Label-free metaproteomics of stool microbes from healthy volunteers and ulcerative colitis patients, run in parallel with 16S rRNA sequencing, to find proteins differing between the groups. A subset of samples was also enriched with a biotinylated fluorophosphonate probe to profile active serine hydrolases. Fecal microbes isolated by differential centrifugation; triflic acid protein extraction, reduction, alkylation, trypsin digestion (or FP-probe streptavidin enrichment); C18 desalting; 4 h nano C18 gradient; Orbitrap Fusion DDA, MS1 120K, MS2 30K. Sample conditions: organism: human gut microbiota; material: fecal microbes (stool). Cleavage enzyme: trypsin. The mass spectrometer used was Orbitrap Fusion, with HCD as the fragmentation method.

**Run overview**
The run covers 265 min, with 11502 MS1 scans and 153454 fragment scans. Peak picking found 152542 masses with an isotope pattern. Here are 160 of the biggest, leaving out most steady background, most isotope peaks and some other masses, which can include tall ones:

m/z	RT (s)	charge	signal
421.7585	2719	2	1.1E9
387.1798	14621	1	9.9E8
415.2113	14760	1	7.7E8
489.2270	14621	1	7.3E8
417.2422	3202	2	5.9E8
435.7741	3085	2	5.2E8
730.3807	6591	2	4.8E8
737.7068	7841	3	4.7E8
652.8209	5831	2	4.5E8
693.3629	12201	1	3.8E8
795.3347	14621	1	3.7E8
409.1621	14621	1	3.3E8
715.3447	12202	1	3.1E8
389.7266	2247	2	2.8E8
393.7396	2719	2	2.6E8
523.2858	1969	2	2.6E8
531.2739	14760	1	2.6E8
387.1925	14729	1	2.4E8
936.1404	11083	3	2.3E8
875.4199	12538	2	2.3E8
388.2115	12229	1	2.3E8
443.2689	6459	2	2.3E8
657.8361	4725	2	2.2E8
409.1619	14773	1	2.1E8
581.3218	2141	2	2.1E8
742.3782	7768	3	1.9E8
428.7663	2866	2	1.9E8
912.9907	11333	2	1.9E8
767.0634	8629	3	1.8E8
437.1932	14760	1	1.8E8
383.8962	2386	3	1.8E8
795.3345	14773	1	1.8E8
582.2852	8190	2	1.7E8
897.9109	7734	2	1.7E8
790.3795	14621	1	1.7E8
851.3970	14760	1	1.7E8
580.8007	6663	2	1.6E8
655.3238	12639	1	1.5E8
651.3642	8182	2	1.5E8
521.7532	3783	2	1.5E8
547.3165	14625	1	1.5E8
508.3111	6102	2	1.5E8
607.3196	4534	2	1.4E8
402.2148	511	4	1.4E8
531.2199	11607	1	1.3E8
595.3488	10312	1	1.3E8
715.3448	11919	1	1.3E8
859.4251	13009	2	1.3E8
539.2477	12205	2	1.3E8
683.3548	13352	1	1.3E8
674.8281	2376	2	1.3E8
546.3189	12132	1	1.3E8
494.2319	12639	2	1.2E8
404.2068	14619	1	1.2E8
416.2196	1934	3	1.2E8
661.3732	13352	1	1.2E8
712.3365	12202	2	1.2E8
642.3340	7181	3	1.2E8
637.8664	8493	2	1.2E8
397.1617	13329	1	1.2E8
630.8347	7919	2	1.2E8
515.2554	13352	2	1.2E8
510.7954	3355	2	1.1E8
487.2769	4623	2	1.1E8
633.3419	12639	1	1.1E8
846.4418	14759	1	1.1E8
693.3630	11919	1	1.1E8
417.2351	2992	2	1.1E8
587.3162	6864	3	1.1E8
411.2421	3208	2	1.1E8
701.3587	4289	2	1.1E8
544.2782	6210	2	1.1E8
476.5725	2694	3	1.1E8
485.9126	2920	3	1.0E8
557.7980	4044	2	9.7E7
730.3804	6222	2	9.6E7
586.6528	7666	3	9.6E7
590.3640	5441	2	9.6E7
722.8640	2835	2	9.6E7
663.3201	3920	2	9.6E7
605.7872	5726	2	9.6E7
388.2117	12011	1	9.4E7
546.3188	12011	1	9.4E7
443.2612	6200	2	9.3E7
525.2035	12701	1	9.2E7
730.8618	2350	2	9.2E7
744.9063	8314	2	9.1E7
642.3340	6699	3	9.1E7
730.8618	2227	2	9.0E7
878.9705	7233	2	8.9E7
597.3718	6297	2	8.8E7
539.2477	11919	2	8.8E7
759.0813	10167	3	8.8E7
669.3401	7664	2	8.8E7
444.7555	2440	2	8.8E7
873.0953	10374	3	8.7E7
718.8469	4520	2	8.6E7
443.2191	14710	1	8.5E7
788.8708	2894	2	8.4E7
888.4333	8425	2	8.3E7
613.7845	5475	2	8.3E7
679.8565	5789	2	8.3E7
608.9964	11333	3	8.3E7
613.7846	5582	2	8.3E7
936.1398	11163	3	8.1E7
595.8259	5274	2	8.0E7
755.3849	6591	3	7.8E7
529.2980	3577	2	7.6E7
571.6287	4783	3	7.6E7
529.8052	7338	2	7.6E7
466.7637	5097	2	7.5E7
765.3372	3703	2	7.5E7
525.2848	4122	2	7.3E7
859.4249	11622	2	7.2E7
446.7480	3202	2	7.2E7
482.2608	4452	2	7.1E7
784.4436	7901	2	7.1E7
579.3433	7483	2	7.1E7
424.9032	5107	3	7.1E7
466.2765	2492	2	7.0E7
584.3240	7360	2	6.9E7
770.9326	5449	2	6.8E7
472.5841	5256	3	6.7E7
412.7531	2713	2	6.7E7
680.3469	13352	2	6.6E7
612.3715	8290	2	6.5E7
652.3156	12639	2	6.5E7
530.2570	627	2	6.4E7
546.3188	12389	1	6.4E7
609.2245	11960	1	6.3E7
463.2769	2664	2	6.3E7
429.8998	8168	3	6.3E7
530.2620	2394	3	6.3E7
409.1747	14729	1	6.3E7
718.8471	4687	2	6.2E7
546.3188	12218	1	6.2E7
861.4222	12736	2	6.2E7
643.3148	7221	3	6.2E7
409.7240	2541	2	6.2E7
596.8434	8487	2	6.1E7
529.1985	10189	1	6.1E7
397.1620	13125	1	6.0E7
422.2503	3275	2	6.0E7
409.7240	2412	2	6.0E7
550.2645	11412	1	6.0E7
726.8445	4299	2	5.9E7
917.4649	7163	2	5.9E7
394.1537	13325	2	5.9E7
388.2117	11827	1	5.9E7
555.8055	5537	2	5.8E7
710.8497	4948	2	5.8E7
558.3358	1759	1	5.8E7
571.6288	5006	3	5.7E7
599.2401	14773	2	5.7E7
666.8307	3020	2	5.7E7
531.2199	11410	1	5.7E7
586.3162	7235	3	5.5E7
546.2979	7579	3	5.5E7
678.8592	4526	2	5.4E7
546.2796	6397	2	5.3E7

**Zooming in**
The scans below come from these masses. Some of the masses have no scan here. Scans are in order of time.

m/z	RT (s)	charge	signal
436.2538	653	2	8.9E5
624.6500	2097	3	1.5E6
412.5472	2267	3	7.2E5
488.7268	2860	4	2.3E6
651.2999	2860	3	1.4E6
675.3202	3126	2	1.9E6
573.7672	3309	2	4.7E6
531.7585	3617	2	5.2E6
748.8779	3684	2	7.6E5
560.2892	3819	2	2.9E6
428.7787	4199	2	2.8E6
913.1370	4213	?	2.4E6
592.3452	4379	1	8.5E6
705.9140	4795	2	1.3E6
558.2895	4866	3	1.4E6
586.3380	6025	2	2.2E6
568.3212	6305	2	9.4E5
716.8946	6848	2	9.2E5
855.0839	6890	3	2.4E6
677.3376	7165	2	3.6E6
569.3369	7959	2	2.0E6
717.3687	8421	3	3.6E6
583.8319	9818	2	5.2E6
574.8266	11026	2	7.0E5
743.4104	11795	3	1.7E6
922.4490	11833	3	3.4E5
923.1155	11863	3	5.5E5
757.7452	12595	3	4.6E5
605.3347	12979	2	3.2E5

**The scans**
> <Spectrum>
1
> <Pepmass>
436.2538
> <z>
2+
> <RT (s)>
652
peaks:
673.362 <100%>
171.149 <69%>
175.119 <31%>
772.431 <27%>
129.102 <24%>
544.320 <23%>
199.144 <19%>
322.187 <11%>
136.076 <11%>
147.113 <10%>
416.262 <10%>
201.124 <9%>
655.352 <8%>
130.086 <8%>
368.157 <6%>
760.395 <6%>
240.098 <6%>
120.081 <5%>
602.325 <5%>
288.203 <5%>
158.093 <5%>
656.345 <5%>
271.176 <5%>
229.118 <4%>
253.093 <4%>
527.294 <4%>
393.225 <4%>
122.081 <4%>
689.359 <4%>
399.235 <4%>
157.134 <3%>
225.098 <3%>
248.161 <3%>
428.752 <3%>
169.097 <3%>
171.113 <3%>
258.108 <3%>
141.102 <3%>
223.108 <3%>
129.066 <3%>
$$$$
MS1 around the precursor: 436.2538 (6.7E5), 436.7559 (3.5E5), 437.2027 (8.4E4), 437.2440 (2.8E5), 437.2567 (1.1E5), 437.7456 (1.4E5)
Peaks accounted for: 175.119 y1 +R, 288.203 y2 +I, 416.262 y3 +Q, 544.320 y4 +Q, 673.362 y5 +E, 772.431 y6 +V, 199.144 b2 +VV, 158.093 y1-NH3, 271.176 y2-NH3, 399.235 y3-NH3, 527.294 y4-NH3, 655.352 y5-H2O, 171.149 a2, 201.124 internal VE-CO, 229.118 internal VE, 240.098 internal EQ-H2O, 258.108 internal EQ
ID: VVEQQIR
Reliability: secure, 98%

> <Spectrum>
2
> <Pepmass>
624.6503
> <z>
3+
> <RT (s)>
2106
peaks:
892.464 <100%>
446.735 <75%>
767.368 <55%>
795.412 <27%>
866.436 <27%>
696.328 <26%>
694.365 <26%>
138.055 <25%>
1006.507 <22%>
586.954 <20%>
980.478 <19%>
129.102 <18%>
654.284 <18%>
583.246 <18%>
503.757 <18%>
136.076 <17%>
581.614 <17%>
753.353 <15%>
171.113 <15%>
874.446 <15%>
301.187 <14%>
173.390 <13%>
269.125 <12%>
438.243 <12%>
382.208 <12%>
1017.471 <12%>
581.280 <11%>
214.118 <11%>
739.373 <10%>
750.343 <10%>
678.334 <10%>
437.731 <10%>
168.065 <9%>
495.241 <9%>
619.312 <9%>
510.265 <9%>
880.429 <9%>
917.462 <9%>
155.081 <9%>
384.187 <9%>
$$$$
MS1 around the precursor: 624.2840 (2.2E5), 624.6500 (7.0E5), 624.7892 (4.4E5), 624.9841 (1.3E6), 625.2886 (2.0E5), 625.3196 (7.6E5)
Peaks accounted for: 301.187 y3 +GPK, 438.243 y4 +H, 694.365 y6 +QQ, 795.412 y7 +T, 892.464 y8 +P, 446.735 y8++, 1006.507 y9 +N, 503.757 y9++, 586.954 y17+++, 382.208 b4, 510.265 b5 +Q, 696.328 b7 +GE, 767.368 b8 +A, 866.436 b9 +V, 980.478 b10 +N, 129.102 y1-H2O, 874.446 y8-H2O, 437.731 y8-H2O++, 495.241 y9-NH3++, 750.343 b8-NH3, 739.373 a8, 155.081 internal PG, 171.113 internal AV, 214.118 internal VN, 269.125 internal PGN, 583.246 internal PGNQGE
ID: LPGNQGEAVNPTQQHGPK
Reliability: probable, 95%

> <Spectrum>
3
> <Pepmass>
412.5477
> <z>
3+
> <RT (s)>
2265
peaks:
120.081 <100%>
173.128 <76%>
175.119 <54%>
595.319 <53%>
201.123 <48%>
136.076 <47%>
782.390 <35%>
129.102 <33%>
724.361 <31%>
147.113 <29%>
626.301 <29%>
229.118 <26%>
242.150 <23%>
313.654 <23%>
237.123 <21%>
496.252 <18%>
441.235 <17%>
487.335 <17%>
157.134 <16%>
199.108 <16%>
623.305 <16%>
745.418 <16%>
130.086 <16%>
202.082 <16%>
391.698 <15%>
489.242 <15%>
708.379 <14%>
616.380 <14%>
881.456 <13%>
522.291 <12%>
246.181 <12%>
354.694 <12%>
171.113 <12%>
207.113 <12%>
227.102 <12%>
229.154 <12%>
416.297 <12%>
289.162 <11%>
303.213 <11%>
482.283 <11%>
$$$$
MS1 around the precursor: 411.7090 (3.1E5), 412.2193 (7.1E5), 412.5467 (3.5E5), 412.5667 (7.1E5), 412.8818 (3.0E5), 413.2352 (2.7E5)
Peaks accounted for: 175.119 y1 +R, 303.213 y2 +K, 416.297 y3 +L, 487.335 y4 +A, 616.380 y5 +E, 745.418 y6 +E, 227.102 b2 +PE, 199.108 a2, 136.076 Imm-Y
ID: PETYEEALKR
Reliability: secure, 99%

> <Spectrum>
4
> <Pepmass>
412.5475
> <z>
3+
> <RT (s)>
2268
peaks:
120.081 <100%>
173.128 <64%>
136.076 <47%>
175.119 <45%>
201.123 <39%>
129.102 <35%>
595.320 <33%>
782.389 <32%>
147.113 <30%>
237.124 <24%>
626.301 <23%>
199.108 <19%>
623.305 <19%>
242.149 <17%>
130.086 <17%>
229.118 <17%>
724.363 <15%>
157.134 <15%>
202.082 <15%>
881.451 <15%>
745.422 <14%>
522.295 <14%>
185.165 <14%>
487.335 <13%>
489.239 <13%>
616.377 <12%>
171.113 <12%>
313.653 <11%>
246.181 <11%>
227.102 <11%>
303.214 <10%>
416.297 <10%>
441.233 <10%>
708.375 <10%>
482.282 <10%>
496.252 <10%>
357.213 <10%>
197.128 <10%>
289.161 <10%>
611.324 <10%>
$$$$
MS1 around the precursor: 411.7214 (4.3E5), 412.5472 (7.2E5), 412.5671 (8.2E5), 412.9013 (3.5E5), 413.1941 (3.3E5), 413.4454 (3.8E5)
Same precursor as scan 3 and at about the same time. The peaks in common include scan 3's b2, y1, y2, y3, y4, y5 and y6.
Peaks accounted for: 175.119 y1 +R, 303.214 y2 +K, 416.297 y3 +L, 487.335 y4 +A, 616.377 y5 +E, 745.422 y6 +E, 227.102 b2 +PE, 199.108 a2, 136.076 Imm-Y
ID: PETYEEALKR
Reliability: secure, 99%

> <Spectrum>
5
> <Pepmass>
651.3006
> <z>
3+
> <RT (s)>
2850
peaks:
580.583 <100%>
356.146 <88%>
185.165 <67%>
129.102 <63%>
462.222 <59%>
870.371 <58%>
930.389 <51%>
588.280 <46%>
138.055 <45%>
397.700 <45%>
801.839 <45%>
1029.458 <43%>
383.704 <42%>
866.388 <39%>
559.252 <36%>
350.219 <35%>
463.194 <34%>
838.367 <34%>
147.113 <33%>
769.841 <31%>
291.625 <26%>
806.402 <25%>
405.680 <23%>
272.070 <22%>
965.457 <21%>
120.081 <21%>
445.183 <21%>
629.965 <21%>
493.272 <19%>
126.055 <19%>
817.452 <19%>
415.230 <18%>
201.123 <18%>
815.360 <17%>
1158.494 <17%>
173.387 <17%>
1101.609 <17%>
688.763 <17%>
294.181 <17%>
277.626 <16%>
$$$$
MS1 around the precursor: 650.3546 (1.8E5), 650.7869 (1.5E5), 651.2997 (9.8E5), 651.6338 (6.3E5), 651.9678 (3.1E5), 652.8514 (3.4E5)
Peaks accounted for: 147.113 y1 +K, 294.181 y2 +F, 815.360 y7, 930.389 y8 +D, 1029.458 y9 +V, 1158.494 y10 +E, 801.839 y14++, 870.371 y15++ +H, 580.583 y15+++, 350.219 b3 +LVH, 397.700 b7++, 462.222 b8++ +E, 129.102 y1-H2O, 866.388 y8-CH4SO, 965.457 y9-CH4SO, 769.841 y14-CH4SO++, 838.367 y15-CH4SO++, 185.165 a2, 629.965 parent-CH4SO+++, 445.183 internal HGSY, 120.081 Imm-F
ID: LVHGSYHEVDSSEM(+15.99)AFK
Reliability: secure, 99%

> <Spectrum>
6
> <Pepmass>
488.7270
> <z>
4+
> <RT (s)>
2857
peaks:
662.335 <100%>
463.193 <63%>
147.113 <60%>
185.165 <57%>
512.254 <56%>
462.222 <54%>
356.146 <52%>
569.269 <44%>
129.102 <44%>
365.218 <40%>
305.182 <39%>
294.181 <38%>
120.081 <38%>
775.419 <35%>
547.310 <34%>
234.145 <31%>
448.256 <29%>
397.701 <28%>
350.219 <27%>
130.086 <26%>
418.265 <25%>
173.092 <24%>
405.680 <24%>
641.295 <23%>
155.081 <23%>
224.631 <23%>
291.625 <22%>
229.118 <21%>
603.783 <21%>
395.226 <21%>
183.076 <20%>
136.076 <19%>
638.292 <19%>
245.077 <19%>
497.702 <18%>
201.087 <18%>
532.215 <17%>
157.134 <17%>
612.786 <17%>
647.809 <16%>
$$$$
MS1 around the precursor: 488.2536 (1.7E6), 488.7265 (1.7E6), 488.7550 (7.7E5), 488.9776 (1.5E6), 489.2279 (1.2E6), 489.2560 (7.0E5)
Same neutral mass as scan 5, in a different charge state and at about the same time. Shared peaks include scan 5's b3, b7++, b8++, y1 and y2.
Peaks accounted for: 147.113 y1 +K, 294.181 y2 +F, 365.218 y3 +A, 512.254 y4 +M(+15.99), 641.295 y5 +E, 350.219 b3 +LVH, 397.701 b7++, 462.222 b8++ +E, 569.269 b10++ +VD, 612.786 b11++ +S, 129.102 y1-H2O, 130.086 y1-NH3, 448.256 y4-CH4SO, 603.783 b11-H2O++, 185.165 a2, 229.118 internal EV, 120.081 Imm-F, 136.076 Imm-Y
ID: LVHGSYHEVDSSEM(+15.99)AFK
Reliability: secure, 99%

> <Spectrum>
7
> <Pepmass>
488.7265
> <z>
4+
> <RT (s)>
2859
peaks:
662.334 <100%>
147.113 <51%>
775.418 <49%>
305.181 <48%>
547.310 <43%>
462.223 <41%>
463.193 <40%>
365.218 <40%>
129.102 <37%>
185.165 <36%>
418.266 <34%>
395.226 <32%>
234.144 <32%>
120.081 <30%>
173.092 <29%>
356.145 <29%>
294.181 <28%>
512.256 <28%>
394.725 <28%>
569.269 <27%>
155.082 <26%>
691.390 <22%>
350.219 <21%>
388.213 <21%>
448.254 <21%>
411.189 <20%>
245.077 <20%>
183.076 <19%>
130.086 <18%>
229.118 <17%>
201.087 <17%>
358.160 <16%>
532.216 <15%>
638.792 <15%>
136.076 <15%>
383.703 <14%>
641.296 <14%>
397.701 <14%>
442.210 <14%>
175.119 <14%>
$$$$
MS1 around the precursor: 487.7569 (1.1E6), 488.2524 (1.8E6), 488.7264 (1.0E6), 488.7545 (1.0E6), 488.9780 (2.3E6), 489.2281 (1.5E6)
The same precursor as scan 6 and at about the same time. The peaks in common include scan 6's b7++, b8++, b10++, y1, y2, y3, y4 and y5.
Peaks accounted for: 147.113 y1 +K, 294.181 y2 +F, 365.218 y3 +A, 512.256 y4 +M(+15.99), 641.296 y5 +E, 350.219 b3 +LVH, 397.701 b7++, 462.223 b8++ +E, 569.269 b10++ +VD, 129.102 y1-H2O, 130.086 y1-NH3, 448.254 y4-CH4SO, 185.165 a2, 120.081 Imm-F, 136.076 Imm-Y
ID: LVHGSYHEVDSSEM(+15.99)AFK
Reliability: secure, 99%

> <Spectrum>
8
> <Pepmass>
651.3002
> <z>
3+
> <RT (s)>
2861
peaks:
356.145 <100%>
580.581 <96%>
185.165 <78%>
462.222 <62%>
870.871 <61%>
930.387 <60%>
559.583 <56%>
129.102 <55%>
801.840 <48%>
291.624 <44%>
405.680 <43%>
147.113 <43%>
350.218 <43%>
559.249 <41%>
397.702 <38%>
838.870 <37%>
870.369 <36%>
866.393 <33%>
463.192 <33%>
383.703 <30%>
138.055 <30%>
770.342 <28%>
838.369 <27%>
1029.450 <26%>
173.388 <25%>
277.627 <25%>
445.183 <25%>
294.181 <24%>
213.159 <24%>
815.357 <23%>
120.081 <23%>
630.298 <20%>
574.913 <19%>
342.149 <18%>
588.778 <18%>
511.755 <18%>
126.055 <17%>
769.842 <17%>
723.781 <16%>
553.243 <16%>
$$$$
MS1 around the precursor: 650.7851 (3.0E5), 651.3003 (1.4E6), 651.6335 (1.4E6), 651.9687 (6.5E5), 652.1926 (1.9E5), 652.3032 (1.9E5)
The same neutral mass as scan 6, at another charge and at about the same time. The peaks in common include that scan's b3, b7++, b8++, y1 and y2.
Peaks accounted for: 147.113 y1 +K, 294.181 y2 +F, 815.357 y7, 930.387 y8 +D, 1029.450 y9 +V, 801.840 y14++, 870.369 y15++ +H, 580.581 y15+++, 213.159 b2 +LV, 350.218 b3 +H, 397.702 b7++, 462.222 b8++ +E, 511.755 b9++ +V, 129.102 y1-H2O, 866.393 y8-CH4SO, 769.842 y14-CH4SO++, 838.369 y15-CH4SO++, 185.165 a2, 445.183 internal HGSY, 120.081 Imm-F, 770.342 y14-CH4SO++ M+1, 838.870 y15-CH4SO++ M+1, 870.871 y15++ M+1
ID: LVHGSYHEVDSSEM(+15.99)AFK
Reliability: secure, 99%

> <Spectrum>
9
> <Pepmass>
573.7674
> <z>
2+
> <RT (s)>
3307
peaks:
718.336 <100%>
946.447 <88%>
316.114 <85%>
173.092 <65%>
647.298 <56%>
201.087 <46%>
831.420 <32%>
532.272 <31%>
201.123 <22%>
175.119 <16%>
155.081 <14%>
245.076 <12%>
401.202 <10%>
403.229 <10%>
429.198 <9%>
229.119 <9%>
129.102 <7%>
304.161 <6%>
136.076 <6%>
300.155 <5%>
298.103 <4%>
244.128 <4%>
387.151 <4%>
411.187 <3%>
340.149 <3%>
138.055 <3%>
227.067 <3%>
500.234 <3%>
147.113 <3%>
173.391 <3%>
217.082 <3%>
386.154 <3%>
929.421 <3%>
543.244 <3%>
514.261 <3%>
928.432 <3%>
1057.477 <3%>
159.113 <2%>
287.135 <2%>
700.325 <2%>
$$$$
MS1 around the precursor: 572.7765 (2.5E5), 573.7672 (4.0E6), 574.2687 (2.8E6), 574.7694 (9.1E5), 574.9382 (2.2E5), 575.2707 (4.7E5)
Peaks accounted for: 175.119 y1 +R, 304.161 y2 +E, 403.229 y3 +V, 532.272 y4 +E, 647.298 y5 +D, 718.336 y6 +A, 831.420 y7 +L, 946.447 y8 +D, 201.087 b2 +AE, 316.114 b3 +D, 429.198 b4 +L, 500.234 b5 +A, 287.135 y2-NH3, 514.261 y4-H2O, 700.325 y6-H2O, 928.432 y8-H2O, 929.421 y8-NH3, 1057.477 y9-H2O, 298.103 b3-H2O, 411.187 b4-H2O, 173.092 a2, 401.202 a4, 201.123 internal DL-CO, 217.082 internal ED-CO, 227.067 internal ED-H2O, 229.119 internal DL, 245.076 internal ED, 300.155 internal DLA
ID: AEDLADEVER
Reliability: secure, 99%

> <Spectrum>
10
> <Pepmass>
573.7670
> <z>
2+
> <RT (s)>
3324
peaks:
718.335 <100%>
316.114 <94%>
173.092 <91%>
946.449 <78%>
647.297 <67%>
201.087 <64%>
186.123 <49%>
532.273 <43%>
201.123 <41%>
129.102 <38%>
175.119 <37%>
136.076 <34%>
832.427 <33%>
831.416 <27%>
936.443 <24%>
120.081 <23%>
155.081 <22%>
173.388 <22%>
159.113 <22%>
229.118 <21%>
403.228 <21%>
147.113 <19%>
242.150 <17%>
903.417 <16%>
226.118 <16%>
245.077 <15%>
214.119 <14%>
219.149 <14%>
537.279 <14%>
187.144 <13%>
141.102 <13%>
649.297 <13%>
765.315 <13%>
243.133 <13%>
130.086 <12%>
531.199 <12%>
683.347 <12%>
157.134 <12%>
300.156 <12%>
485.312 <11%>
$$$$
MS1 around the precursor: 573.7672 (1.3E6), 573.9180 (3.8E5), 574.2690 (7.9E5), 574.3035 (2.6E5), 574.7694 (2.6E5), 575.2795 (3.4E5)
Same precursor as scan 9 and at about the same time. Recurring here: that scan's b3, y1, y3, y4, y5, y6, y7 and y8.
Peaks accounted for: 175.119 y1 +R, 403.228 y3 +VE, 532.273 y4 +E, 647.297 y5 +D, 718.335 y6 +A, 831.416 y7 +L, 946.449 y8 +D, 201.087 b2 +AE, 316.114 b3 +D, 173.092 a2, 201.123 internal DL-CO, 229.118 internal DL, 245.077 internal ED, 300.156 internal DLA
ID: AEDLADEVER
Reliability: secure, 99%

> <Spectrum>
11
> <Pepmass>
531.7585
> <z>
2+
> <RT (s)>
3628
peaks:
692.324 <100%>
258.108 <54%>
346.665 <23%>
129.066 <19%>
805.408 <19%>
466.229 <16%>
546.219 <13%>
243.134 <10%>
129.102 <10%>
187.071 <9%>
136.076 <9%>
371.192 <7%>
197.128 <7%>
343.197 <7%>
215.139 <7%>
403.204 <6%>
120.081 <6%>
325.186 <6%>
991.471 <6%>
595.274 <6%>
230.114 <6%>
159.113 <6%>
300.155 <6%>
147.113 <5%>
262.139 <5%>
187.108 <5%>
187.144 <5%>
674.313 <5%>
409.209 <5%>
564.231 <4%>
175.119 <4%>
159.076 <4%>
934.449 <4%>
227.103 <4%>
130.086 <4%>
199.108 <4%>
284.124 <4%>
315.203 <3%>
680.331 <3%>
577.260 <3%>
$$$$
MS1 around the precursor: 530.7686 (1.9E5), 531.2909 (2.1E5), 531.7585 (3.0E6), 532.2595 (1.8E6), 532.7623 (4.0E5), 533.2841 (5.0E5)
Peaks accounted for: 147.113 y1 +K, 262.139 y2 +D, 409.209 y3 +F, 466.229 y4 +G, 595.274 y5 +E, 692.324 y6 +P, 346.665 y6++, 805.408 y7 +L, 403.204 y7++, 934.449 y8 +E, 991.471 y9 +G, 129.066 b2 +AG, 258.108 b3 +E, 371.192 b4 +L, 129.102 y1-H2O, 130.086 y1-NH3, 577.260 y5-H2O, 674.313 y6-H2O, 230.114 a3, 343.197 a4, 159.076 internal GE-CO, 187.071 internal GE, 199.108 internal PE-CO, 215.139 internal EL-CO, 227.103 internal PE, 243.134 internal EL, 284.124 internal PEG, 300.155 internal GEL, 546.219 internal PEGFD, 120.081 Imm-F
ID: AGELPEGFDK
Reliability: secure, 99%

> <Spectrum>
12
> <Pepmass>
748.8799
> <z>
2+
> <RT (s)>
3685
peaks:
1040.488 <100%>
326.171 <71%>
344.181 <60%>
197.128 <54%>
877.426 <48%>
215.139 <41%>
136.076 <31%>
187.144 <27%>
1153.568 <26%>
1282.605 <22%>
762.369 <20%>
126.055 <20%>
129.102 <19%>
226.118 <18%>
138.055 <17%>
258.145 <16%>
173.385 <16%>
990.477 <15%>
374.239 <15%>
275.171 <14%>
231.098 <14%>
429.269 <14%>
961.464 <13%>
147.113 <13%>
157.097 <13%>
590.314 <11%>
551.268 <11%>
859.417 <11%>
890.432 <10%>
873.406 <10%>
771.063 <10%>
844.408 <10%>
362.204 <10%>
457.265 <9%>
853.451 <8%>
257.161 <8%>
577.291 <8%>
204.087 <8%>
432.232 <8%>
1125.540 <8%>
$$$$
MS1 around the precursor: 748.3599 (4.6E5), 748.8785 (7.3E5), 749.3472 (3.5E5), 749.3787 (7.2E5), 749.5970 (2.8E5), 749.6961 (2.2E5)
Peaks accounted for: 147.113 y1 +K, 275.171 y2 +Q, 374.239 y3 +V, 590.314 y5 +SE, 877.426 y8 +EGT, 1040.488 y9 +Y, 1153.568 y10 +I, 577.291 y10++, 1282.605 y11 +E, 215.139 b2 +IT, 344.181 b3 +E, 457.265 b4 +I, 129.102 y1-H2O, 257.161 y2-H2O, 258.145 y2-NH3, 859.417 y8-H2O, 197.128 b2-H2O, 326.171 b3-H2O, 187.144 a2, 429.269 a4, 231.098 internal TE, 136.076 Imm-Y
ID: ITEIYEGTSEVQK
Reliability: secure, 99%

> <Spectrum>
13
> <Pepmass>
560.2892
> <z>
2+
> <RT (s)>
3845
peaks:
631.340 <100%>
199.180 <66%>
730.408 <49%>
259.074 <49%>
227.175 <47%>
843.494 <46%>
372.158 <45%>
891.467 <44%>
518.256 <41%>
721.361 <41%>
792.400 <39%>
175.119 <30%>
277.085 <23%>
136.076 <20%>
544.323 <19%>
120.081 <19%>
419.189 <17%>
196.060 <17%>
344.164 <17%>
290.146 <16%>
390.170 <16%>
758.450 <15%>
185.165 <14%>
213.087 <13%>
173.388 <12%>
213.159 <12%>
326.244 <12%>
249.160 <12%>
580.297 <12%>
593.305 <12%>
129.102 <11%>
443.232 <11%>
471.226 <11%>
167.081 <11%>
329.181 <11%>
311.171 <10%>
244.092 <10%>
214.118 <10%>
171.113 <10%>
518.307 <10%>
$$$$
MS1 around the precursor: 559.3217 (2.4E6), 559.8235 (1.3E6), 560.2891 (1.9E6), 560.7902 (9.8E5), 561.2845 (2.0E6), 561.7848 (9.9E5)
Peaks accounted for: 175.119 y1 +R, 290.146 y2 +D, 419.189 y3 +E, 518.256 y4 +V, 631.340 y5 +I, 730.408 y6 +V, 843.494 y7 +L, 277.085 b2 +EM(+15.99), 390.170 b3 +L, 213.087 b2-CH4SO, 259.074 b2-H2O, 372.158 b3-H2O, 471.226 b4-H2O, 185.165 internal LV-CO, 213.159 internal LV, 326.244 internal LVI
ID: EM(+15.99)LVIVEDR
Reliability: secure, 99%

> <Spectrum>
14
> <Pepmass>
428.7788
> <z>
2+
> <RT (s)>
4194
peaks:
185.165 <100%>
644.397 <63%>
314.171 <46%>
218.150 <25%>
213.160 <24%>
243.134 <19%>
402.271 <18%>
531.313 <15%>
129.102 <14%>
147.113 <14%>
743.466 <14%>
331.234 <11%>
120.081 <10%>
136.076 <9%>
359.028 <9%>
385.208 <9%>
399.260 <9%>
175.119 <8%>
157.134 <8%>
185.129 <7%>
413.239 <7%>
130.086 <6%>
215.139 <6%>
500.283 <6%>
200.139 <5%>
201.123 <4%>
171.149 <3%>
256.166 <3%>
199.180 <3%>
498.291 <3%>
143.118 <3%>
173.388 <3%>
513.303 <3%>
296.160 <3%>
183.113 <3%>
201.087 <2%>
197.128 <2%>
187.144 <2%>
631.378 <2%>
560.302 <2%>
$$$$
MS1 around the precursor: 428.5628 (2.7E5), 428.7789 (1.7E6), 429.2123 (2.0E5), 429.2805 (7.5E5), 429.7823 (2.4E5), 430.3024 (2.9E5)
Peaks accounted for: 147.113 y1 +K, 218.150 y2 +A, 331.234 y3 +I, 402.271 y4 +A, 531.313 y5 +E, 644.397 y6 +L, 743.466 y7 +V, 213.160 b2 +LV, 129.102 y1-H2O, 130.086 y1-NH3, 200.139 y2-H2O, 201.123 y2-NH3, 513.303 y5-H2O, 185.165 a2, 157.134 internal AI-CO, 185.129 internal AI, 201.087 internal EA, 215.139 internal LE-CO, 243.134 internal LE, 256.166 internal AIA, 296.160 internal LEA-H2O, 314.171 internal LEA, 385.208 internal EAIA, 413.239 internal VLEA
ID: LVLEAIAK
Reliability: secure, 99%

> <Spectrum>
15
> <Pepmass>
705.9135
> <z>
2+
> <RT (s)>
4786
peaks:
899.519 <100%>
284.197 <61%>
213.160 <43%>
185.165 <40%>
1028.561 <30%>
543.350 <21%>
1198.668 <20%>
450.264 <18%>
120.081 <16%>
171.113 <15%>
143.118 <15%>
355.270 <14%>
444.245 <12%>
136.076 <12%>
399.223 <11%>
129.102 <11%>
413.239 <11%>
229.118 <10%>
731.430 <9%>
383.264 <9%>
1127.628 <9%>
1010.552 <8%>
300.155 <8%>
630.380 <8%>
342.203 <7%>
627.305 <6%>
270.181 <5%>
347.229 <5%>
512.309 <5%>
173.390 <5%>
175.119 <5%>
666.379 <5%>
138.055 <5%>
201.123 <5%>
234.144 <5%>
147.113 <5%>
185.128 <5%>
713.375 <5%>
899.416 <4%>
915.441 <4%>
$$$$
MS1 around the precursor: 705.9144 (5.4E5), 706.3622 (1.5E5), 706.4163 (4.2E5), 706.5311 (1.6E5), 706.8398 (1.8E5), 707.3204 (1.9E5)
Peaks accounted for: 147.113 y1 +K, 234.144 y2 +S, 347.229 y3 +L, 543.350 y5 +PV, 630.380 y6 +S, 731.430 y7 +T, 899.519 y9 +PA, 450.264 y9++, 1028.561 y10 +E, 1127.628 y11 +V, 1198.668 y12 +A, 213.160 b2 +IV, 284.197 b3 +A, 383.264 b4 +V, 512.309 b5 +E, 129.102 y1-H2O, 1010.552 y10-H2O, 185.165 a2, 355.270 a4, 143.118 internal VA-CO, 171.113 internal VA, 201.123 internal LS, 229.118 internal VE, 270.181 internal VAV, 300.155 internal AVE, 399.223 internal VAVE
ID: IVAVEPATSPVLSK
Reliability: secure, 99%

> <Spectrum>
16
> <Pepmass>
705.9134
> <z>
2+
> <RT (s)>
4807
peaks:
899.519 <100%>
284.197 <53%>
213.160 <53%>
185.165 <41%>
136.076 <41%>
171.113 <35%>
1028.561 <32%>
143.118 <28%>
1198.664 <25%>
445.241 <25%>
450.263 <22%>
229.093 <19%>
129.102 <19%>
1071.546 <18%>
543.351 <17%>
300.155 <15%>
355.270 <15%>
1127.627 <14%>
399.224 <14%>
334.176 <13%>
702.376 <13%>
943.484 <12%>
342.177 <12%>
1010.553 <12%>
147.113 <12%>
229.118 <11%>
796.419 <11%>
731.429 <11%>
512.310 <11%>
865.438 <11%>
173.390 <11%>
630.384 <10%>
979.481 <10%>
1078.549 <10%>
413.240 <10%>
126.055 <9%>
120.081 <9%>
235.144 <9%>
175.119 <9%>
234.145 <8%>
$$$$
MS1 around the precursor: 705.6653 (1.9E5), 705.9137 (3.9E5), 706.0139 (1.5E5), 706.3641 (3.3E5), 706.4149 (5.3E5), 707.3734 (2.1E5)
The same precursor as scan 15 and at about the same time. Recurring here: scan 15's y5, y6, y7, y9, y9++, y10, y11 and y12.
Peaks accounted for: 147.113 y1 +K, 234.145 y2 +S, 543.351 y5 +PVL, 630.384 y6 +S, 731.429 y7 +T, 899.519 y9 +PA, 450.263 y9++, 1028.561 y10 +E, 1127.627 y11 +V, 1198.664 y12 +A, 213.160 b2 +IV, 284.197 b3 +A, 512.310 b5 +VE, 129.102 y1-H2O, 1010.553 y10-H2O, 185.165 a2, 143.118 internal VA-CO, 171.113 internal VA, 229.118 internal VE, 300.155 internal AVE, 399.224 internal VAVE
ID: IVAVEPATSPVLSK
Reliability: secure, 99%

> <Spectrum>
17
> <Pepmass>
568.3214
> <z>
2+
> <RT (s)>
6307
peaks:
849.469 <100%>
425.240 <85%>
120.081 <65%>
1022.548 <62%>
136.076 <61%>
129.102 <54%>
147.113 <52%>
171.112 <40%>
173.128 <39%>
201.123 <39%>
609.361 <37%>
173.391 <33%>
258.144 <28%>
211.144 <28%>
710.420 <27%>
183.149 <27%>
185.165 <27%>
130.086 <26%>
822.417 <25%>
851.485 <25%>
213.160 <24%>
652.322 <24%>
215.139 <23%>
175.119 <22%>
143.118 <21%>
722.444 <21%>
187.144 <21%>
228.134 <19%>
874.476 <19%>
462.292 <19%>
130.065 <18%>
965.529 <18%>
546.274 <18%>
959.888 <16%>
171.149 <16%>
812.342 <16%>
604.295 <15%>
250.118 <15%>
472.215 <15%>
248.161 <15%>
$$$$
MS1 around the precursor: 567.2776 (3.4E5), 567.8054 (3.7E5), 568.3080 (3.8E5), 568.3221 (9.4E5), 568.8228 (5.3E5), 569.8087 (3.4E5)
Peaks accounted for: 147.113 y1 +K, 248.161 y2 +T, 462.292 y4 +TI, 609.361 y5 +F, 722.444 y6 +L, 851.485 y7 +E, 965.529 y8 +N, 1022.548 y9 +G, 171.112 b2 +IG, 129.102 y1-H2O, 130.086 y1-NH3, 143.118 a2, 120.081 Imm-F
ID: IGNELFTITK
Reliability: secure, 99%

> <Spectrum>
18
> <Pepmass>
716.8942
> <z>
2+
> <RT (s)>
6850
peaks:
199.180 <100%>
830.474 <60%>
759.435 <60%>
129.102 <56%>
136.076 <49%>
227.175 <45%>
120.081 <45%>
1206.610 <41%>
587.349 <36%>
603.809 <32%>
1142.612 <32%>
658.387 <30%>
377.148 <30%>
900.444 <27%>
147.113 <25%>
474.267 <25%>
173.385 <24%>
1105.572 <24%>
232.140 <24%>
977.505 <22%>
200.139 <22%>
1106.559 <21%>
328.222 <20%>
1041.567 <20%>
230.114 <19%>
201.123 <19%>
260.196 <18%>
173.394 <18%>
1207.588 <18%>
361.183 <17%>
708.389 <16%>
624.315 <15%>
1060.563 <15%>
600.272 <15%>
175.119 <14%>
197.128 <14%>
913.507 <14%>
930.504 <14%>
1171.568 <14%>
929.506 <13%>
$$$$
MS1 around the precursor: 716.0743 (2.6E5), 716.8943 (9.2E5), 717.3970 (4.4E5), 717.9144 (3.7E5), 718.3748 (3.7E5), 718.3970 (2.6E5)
Peaks accounted for: no ion series assigned
ID: no reliable match

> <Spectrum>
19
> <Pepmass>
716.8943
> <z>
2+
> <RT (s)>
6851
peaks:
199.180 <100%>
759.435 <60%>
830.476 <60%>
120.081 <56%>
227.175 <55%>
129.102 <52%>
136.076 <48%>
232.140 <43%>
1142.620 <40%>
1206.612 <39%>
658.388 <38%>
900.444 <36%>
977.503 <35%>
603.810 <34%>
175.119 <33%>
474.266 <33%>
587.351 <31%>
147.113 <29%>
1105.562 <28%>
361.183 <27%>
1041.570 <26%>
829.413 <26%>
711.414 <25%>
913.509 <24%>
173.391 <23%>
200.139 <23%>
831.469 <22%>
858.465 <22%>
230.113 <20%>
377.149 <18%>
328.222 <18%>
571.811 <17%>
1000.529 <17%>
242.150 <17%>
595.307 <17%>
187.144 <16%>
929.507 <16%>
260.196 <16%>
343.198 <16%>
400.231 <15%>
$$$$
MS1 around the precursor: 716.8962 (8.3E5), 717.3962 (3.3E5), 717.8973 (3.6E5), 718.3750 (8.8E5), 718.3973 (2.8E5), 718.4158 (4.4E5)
Peaks accounted for: no ion series assigned
ID: unidentified

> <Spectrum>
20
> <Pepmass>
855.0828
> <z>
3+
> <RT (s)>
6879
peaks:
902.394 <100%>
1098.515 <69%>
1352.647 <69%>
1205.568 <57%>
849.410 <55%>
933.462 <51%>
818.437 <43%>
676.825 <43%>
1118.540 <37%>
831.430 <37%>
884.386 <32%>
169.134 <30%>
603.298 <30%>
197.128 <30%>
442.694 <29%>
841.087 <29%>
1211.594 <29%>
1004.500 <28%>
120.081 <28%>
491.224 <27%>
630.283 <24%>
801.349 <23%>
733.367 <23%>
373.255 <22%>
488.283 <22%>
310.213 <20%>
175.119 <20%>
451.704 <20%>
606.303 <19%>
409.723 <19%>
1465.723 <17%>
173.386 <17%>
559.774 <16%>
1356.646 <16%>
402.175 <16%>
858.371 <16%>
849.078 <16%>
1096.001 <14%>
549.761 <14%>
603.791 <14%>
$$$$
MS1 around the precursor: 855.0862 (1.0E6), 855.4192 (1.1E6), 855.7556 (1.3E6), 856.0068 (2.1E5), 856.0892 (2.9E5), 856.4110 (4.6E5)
Peaks accounted for: 175.119 y1 +R, 1352.647 y12, 676.825 y12++, 1465.723 y13 +L, 733.367 b6, 1098.515 b9 +AFM(+15.99), 549.761 b9++, 1211.594 b10 +L, 606.303 b10++, 933.462 b8-H2O, 849.078 parent-H2O+++, 849.410 parent-NH3+++, 120.081 Imm-F
ID: RLQGYDAFM(+15.99)LTGTDEHGQ(-17.03)KIQR
Reliability: outside chance, 20%
Close rivals: RLQGYDAFM(+15.99)LTGTDEHGQKIQ(-17.03)R (outside chance, 20%); something else (uncertain, 60%)
Too few site-determining ions to place the modification firmly.

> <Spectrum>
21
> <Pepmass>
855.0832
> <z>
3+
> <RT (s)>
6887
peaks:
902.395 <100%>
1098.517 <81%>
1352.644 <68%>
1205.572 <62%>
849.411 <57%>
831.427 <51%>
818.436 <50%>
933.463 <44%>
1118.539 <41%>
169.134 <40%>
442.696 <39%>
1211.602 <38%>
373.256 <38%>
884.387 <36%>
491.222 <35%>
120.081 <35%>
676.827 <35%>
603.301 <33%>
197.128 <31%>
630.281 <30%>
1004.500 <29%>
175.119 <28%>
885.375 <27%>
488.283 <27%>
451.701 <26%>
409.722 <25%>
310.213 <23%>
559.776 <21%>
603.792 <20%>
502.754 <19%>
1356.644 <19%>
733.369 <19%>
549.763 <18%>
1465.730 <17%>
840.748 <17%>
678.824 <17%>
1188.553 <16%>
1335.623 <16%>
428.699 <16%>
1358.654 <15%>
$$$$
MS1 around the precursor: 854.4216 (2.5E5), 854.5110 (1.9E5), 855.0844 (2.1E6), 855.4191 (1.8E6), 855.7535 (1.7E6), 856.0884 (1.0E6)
Peaks accounted for: 175.119 y1 +R, 1352.644 y12, 676.827 y12++, 1465.730 y13 +L, 733.369 b6, 1098.517 b9 +AFM(+15.99), 549.763 b9++, 1211.602 b10 +L, 1335.623 y12-NH3, 933.463 b8-H2O, 849.411 parent-NH3+++, 120.081 Imm-F
ID: RLQGYDAFM(+15.99)LTGTDEHGQ(-17.03)KIQR
Reliability: outside chance, 15%
Close rivals: RLQGYDAFM(+15.99)LTGTDEHGQKIQ(-17.03)R (outside chance, 15%); something else (favoured, 70%)
Too few site-determining ions to place the modification firmly.

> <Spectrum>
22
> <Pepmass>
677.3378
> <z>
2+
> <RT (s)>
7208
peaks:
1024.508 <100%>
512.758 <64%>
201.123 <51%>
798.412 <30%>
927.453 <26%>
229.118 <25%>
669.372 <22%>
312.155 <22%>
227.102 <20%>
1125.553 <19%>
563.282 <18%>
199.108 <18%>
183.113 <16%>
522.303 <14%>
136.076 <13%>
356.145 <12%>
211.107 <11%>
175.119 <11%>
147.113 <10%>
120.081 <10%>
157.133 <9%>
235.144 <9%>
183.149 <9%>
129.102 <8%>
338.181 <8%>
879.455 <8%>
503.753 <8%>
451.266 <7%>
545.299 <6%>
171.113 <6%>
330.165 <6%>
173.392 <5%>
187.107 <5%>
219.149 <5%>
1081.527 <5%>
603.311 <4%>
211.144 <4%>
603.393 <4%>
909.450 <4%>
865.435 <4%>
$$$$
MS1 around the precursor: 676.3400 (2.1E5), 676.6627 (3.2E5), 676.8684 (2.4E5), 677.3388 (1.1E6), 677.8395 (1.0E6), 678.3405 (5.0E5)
Peaks accounted for: 175.119 y1 +R, 338.181 y2 +Y, 451.266 y3 +I, 522.303 y4 +A, 669.372 y5 +F, 798.412 y6 +E, 927.453 y7 +E, 1024.508 y8 +P, 512.758 y8++, 1125.553 y9 +T, 563.282 y9++, 229.118 b2 +EV, 330.165 b3 +T, 909.450 y7-H2O, 503.753 y8-H2O++, 211.107 b2-H2O, 312.155 b3-H2O, 201.123 a2, 171.113 internal TP-CO, 199.108 internal TP, 227.102 internal PE, 356.145 internal PEE, 120.081 Imm-F, 136.076 Imm-Y
ID: EVTPEEFAIYR
Reliability: secure, 99%

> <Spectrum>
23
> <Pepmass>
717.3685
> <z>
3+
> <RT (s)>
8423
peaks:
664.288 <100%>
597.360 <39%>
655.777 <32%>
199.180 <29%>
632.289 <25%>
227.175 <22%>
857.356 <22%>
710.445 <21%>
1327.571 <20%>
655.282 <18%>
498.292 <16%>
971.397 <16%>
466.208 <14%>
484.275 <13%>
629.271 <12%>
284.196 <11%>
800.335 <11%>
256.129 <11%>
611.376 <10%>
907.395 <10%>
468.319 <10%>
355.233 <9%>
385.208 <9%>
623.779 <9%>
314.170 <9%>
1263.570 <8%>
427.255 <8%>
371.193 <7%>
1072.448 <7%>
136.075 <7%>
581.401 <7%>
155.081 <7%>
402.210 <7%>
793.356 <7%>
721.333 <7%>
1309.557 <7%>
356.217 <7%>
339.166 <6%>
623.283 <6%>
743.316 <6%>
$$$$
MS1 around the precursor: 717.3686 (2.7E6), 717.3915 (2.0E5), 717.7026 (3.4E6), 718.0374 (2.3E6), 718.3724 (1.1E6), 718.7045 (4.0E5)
Peaks accounted for: no ion series assigned
ID: none found

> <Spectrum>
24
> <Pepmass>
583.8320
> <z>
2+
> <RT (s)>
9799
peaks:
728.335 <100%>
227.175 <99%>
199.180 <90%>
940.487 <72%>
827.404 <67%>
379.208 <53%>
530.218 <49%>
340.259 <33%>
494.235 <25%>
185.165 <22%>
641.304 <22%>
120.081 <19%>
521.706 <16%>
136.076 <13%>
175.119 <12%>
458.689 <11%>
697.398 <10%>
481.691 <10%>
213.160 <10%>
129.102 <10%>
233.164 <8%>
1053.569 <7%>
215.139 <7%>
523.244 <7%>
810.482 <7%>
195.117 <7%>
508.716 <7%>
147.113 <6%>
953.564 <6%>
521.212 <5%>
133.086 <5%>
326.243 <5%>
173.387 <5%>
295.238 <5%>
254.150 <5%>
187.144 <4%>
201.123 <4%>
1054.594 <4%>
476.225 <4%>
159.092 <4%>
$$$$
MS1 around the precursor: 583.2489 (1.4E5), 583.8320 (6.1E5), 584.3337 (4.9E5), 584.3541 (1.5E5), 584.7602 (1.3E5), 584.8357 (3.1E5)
Peaks accounted for: 175.119 y1 +R, 379.208 y3 +GF, 494.235 y4 +D, 641.304 y5 +F, 728.335 y6 +S, 827.404 y7 +V, 940.487 y8 +L, 1053.569 y9 +L, 227.175 b2 +LL, 340.259 b3 +L, 476.225 y4-H2O, 199.180 a2, 185.165 internal LV-CO, 213.160 internal LV, 326.243 internal LLV, 120.081 Imm-F
ID: LLLVSFDGFR
Reliability: secure, 99%

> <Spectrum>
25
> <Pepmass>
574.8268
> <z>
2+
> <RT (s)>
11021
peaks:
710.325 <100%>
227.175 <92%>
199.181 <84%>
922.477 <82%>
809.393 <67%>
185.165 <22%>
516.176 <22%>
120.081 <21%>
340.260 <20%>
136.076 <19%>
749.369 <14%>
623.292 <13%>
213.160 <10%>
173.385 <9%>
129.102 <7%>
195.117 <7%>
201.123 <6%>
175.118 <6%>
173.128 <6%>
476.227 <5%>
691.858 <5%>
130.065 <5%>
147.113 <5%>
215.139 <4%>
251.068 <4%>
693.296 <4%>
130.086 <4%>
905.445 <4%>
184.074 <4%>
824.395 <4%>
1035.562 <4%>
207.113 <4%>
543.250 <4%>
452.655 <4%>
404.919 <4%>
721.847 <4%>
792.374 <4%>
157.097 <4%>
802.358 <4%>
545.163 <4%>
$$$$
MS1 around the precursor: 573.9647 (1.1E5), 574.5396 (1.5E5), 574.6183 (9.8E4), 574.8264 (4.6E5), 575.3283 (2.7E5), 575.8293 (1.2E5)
Against scan 24, this peptide measures about 18.01 Da lighter. Recurring here: that scan's b2, b3 and y1. Moved by the same mass: that scan's y4 to 476.227, y5 to 623.292, y6 to 710.325, y7 to 809.393, y8 to 922.477.
Peaks accounted for: 175.118 y1 +R, 476.227 y4 +D(-18.01)GF, 623.292 y5 +F, 710.325 y6 +S, 809.393 y7 +V, 922.477 y8 +L, 1035.562 y9 +L, 227.175 b2 +LL, 340.260 b3 +L, 693.296 y6-NH3, 792.374 y7-NH3, 905.445 y8-NH3, 199.181 a2, 185.165 internal LV-CO, 213.160 internal LV, 120.081 Imm-F
ID: LLLVSFD(-18.01)GFR
Reliability: probable, 85%
Close rivals: something else (outside chance, 15%)

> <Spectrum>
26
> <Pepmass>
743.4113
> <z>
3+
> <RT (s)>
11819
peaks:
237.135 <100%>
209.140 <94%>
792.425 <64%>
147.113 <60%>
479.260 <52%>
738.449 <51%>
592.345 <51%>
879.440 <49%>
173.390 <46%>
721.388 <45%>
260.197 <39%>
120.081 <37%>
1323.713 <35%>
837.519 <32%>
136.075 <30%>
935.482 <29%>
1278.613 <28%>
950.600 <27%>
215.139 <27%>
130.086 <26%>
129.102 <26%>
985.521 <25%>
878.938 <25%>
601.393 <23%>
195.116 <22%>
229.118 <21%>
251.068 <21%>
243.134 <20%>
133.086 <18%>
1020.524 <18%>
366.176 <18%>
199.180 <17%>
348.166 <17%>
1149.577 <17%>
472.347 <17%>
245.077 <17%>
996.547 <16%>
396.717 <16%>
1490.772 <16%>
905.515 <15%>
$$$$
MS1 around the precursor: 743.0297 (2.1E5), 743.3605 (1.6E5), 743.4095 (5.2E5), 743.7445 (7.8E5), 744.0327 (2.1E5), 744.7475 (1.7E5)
Peaks accounted for: 147.113 y1 +K, 260.197 y2 +L, 472.347 y4 +IV, 601.393 y5 +E, 738.449 y6 +H, 837.519 y7 +V, 950.600 y8 +L, 1323.713 y11 +DEE, 996.547 y17++, 237.135 b2 +HV, 366.176 b3 +E, 479.260 b4 +I, 592.345 b5 +I, 721.388 b6 +E, 792.425 b7 +A, 396.717 b7++, 905.515 b8 +I, 1020.524 b9 +D, 1149.577 b10 +E, 1278.613 b11 +E, 1490.772 b13 +LV, 878.938 b15++ +HE, 935.482 b16++ +I, 129.102 y1-H2O, 130.086 y1-NH3, 348.166 b3-H2O, 209.140 a2, 215.139 internal EI-CO, 229.118 internal VE, 243.134 internal EI, 245.077 internal DE, 879.440 b15++ M+1
ID: HVEIIEAIDEELVHEIVLK
Reliability: secure, 99%

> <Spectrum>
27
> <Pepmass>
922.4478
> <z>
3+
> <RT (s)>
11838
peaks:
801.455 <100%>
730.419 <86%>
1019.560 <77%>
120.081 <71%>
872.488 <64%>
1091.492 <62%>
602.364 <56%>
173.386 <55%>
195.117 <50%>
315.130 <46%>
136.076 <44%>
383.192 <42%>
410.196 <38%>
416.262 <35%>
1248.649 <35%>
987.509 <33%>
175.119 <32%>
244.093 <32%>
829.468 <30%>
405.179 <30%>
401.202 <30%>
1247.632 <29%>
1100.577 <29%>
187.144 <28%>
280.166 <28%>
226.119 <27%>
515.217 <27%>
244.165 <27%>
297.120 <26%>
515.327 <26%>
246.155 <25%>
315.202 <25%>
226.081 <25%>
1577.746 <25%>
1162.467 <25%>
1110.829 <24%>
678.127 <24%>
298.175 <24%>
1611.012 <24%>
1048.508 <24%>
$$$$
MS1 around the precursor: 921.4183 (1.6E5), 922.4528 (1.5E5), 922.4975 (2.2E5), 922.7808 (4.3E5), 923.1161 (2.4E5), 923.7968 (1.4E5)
Peaks accounted for: 175.119 y1 +R, 246.155 y2 +A, 416.262 y4 +AV, 515.327 y5 +V, 602.364 y6 +S, 730.419 y7 +Q, 801.455 y8 +A, 872.488 y9 +A, 1019.560 y10 +F, 401.202 b4, 383.192 b4-H2O, 226.081 internal NE-H2O, 244.093 internal NE, 297.120 internal EAN-H2O, 315.130 internal EAN, 120.081 Imm-F
ID: ADLTIDDM(+15.99)DLIEANEAFAAQSVAVAR
Reliability: probable, 90%

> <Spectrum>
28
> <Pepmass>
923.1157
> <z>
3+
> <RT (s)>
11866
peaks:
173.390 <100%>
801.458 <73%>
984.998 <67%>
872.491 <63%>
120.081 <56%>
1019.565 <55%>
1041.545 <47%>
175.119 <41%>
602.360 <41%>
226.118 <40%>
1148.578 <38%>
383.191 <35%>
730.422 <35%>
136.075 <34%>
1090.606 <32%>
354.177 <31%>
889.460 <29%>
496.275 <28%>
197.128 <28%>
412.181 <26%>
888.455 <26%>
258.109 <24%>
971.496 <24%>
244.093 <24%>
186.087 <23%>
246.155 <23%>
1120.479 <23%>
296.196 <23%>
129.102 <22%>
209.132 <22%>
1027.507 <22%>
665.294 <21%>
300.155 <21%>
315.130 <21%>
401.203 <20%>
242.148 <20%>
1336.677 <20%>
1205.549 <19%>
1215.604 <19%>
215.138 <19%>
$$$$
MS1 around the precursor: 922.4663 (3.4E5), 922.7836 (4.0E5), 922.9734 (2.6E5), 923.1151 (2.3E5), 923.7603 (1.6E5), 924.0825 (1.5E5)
Peaks accounted for: 175.119 y1 +R, 246.155 y2 +A, 602.360 y6, 730.422 y7 +Q, 801.458 y8 +A, 872.491 y9 +A, 1019.565 y10 +F, 1090.606 y11 +A, 300.155 b3 +ADL, 401.203 b4 +T, 383.191 b4-H2O, 496.275 b5-H2O, 242.148 internal AVA, 315.130 internal EAN, 120.081 Imm-F
ID: ADLTIDDM(+15.99)DLIEANEAFAAQSVAVAR at M+2
Reliability: probable, 90%

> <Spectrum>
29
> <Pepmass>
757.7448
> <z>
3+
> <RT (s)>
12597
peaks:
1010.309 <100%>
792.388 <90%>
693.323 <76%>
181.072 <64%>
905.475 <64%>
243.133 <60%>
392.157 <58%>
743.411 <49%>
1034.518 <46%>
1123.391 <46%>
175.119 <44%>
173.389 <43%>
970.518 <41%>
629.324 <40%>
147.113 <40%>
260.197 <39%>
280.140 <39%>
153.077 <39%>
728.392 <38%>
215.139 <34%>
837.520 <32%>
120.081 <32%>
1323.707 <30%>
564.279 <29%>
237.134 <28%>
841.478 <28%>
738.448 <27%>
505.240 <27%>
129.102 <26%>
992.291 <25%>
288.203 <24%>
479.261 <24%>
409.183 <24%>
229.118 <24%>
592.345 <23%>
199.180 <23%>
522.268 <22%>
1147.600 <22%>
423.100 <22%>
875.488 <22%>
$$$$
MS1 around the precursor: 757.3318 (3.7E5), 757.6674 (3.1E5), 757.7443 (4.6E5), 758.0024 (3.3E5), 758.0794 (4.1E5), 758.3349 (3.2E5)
Compared with scan 26, this peptide measures about 43.00 Da heavier. Recurring here: scan 26's y1, y2, y6, y7 and y11. Moved by the same mass: that scan's b2 to 280.140, b3 to 409.183, b4 to 522.268.
Peaks accounted for: 147.113 y1 +K, 260.197 y2 +L, 738.448 y6, 837.520 y7 +V, 1323.707 y11, 875.488 y15++, 181.072 b1 +(+43.01)-H, 280.140 b2 +V, 409.183 b3 +E, 522.268 b4 +I, 129.102 y1-H2O, 153.077 a1, 479.261 internal ELVH
ID: (+43.01)-HVEIIEAIDEELVHEIVLK
Reliability: probable, 90%

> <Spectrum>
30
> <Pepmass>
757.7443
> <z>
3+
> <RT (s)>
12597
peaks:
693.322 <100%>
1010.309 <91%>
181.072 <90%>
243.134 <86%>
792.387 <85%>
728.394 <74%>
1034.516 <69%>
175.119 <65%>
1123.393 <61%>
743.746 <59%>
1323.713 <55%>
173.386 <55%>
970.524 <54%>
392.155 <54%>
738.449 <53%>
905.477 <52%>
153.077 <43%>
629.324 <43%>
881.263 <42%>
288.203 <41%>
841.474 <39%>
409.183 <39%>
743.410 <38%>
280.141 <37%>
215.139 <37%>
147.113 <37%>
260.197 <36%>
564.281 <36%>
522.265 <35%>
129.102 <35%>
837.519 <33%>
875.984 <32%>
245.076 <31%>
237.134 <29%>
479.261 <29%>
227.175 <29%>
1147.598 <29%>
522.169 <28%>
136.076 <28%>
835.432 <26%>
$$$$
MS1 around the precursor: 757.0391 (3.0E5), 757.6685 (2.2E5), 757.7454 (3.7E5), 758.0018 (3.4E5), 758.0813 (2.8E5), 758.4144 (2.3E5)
The same precursor as scan 29 and at about the same time. Shared peaks include scan 29's b2, b3, b4, y1, y2, y6, y7 and y11.
Peaks accounted for: 147.113 y1 +K, 260.197 y2 +L, 738.449 y6, 837.519 y7 +V, 1323.713 y11, 181.072 b1 +(+43.01)-H, 280.141 b2 +V, 409.183 b3 +E, 522.265 b4 +I, 835.432 b7 +IEA, 129.102 y1-H2O, 153.077 a1, 479.261 internal ELVH
ID: (+43.01)-HVEIIEAIDEELVHEIVLK
Reliability: probable, 90%

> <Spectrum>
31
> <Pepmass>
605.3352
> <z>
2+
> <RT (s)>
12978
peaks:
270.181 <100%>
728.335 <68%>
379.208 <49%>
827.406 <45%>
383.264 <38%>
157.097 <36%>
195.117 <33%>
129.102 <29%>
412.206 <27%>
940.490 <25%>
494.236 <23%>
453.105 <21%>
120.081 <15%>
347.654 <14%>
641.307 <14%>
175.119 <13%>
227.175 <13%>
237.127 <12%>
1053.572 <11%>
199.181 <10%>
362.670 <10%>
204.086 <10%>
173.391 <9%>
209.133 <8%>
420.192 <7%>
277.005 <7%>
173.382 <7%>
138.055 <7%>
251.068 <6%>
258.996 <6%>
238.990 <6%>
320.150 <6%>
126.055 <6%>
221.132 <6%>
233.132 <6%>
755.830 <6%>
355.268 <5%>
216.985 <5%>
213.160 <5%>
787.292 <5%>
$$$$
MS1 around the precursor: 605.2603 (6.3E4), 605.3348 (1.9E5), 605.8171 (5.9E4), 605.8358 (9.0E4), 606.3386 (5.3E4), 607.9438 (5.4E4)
Against scan 24, this peptide measures about 43.01 Da heavier. Recurring here: scan 24's y1, y3, y4, y5, y6, y7, y8 and y9. Shifted by that mass: that scan's b2 to 270.181, b3 to 383.264.
Peaks accounted for: 175.119 y1 +R, 379.208 y3 +GF, 494.236 y4 +D, 641.307 y5 +F, 728.335 y6 +S, 827.406 y7 +V, 940.490 y8 +L, 1053.572 y9 +L, 157.097 b1 +(+43.01)-L, 270.181 b2 +L, 383.264 b3 +L, 129.102 a1, 355.268 a3, 199.181 internal LL-CO, 213.160 internal LV, 227.175 internal LL, 120.081 Imm-F
ID: (+43.01)-LLLVSFDGFR
Reliability: probable, 90%

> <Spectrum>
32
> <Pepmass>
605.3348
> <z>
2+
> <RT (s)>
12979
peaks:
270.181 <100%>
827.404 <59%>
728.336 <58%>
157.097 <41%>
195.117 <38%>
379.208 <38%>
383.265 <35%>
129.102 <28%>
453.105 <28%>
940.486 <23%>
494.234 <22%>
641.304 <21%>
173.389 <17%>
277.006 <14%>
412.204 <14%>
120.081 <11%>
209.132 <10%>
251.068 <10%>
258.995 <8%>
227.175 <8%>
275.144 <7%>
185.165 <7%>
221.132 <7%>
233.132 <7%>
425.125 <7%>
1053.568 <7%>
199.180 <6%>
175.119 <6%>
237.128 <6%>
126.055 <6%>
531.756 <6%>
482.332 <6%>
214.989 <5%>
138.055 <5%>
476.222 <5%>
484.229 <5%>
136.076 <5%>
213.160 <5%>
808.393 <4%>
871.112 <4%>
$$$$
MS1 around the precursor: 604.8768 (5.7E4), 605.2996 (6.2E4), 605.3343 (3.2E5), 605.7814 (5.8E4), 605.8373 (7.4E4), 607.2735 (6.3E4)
Same precursor as scan 31 and at about the same time. The peaks in common include scan 31's y1, y3, y4, y5, y6, y7, y8 and y9.
Peaks accounted for: 175.119 y1 +R, 379.208 y3 +GF, 494.234 y4 +D, 641.304 y5 +F, 728.336 y6 +S, 827.404 y7 +V, 940.486 y8 +L, 1053.568 y9 +L, 157.097 b1 +(+43.01)-L, 270.181 b2 +L, 383.265 b3 +L, 482.332 b4 +V, 476.222 y4-H2O, 129.102 a1, 185.165 internal LV-CO, 199.180 internal LL-CO, 213.160 internal LV, 227.175 internal LL, 120.081 Imm-F
ID: (+43.01)-LLLVSFDGFR
Reliability: probable, 90%

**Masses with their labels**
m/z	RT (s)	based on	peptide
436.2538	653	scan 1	VVEQQIR
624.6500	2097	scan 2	LPGNQGEAVNPTQQHGPK
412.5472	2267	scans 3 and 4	PETYEEALKR
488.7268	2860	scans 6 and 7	LVHGSYHEVDSSEM(+15.99)AFK
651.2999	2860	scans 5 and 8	LVHGSYHEVDSSEM(+15.99)AFK
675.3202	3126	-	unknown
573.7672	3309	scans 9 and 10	AEDLADEVER
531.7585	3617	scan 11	AGELPEGFDK
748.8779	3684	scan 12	ITEIYEGTSEVQK
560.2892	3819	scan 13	EM(+15.99)LVIVEDR
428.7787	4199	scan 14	LVLEAIAK
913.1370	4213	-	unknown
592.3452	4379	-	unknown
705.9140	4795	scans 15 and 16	IVAVEPATSPVLSK
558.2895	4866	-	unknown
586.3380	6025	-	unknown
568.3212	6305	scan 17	IGNELFTITK
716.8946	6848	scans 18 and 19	unknown
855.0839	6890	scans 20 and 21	RLQGYDAFM(+15.99)LTGTDEHGQ(-17.03)KIQR (only a guess)
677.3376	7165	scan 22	EVTPEEFAIYR
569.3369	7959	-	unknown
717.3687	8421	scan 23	unknown
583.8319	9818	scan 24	LLLVSFDGFR
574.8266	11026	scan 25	LLLVSFD(-18.01)GFR
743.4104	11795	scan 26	HVEIIEAIDEELVHEIVLK
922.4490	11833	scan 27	ADLTIDDM(+15.99)DLIEANEAFAAQSVAVAR
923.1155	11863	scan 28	ADLTIDDM(+15.99)DLIEANEAFAAQSVAVAR at M+2
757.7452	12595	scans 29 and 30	(+43.01)-HVEIIEAIDEELVHEIVLK
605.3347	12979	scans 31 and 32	(+43.01)-LLLVSFDGFR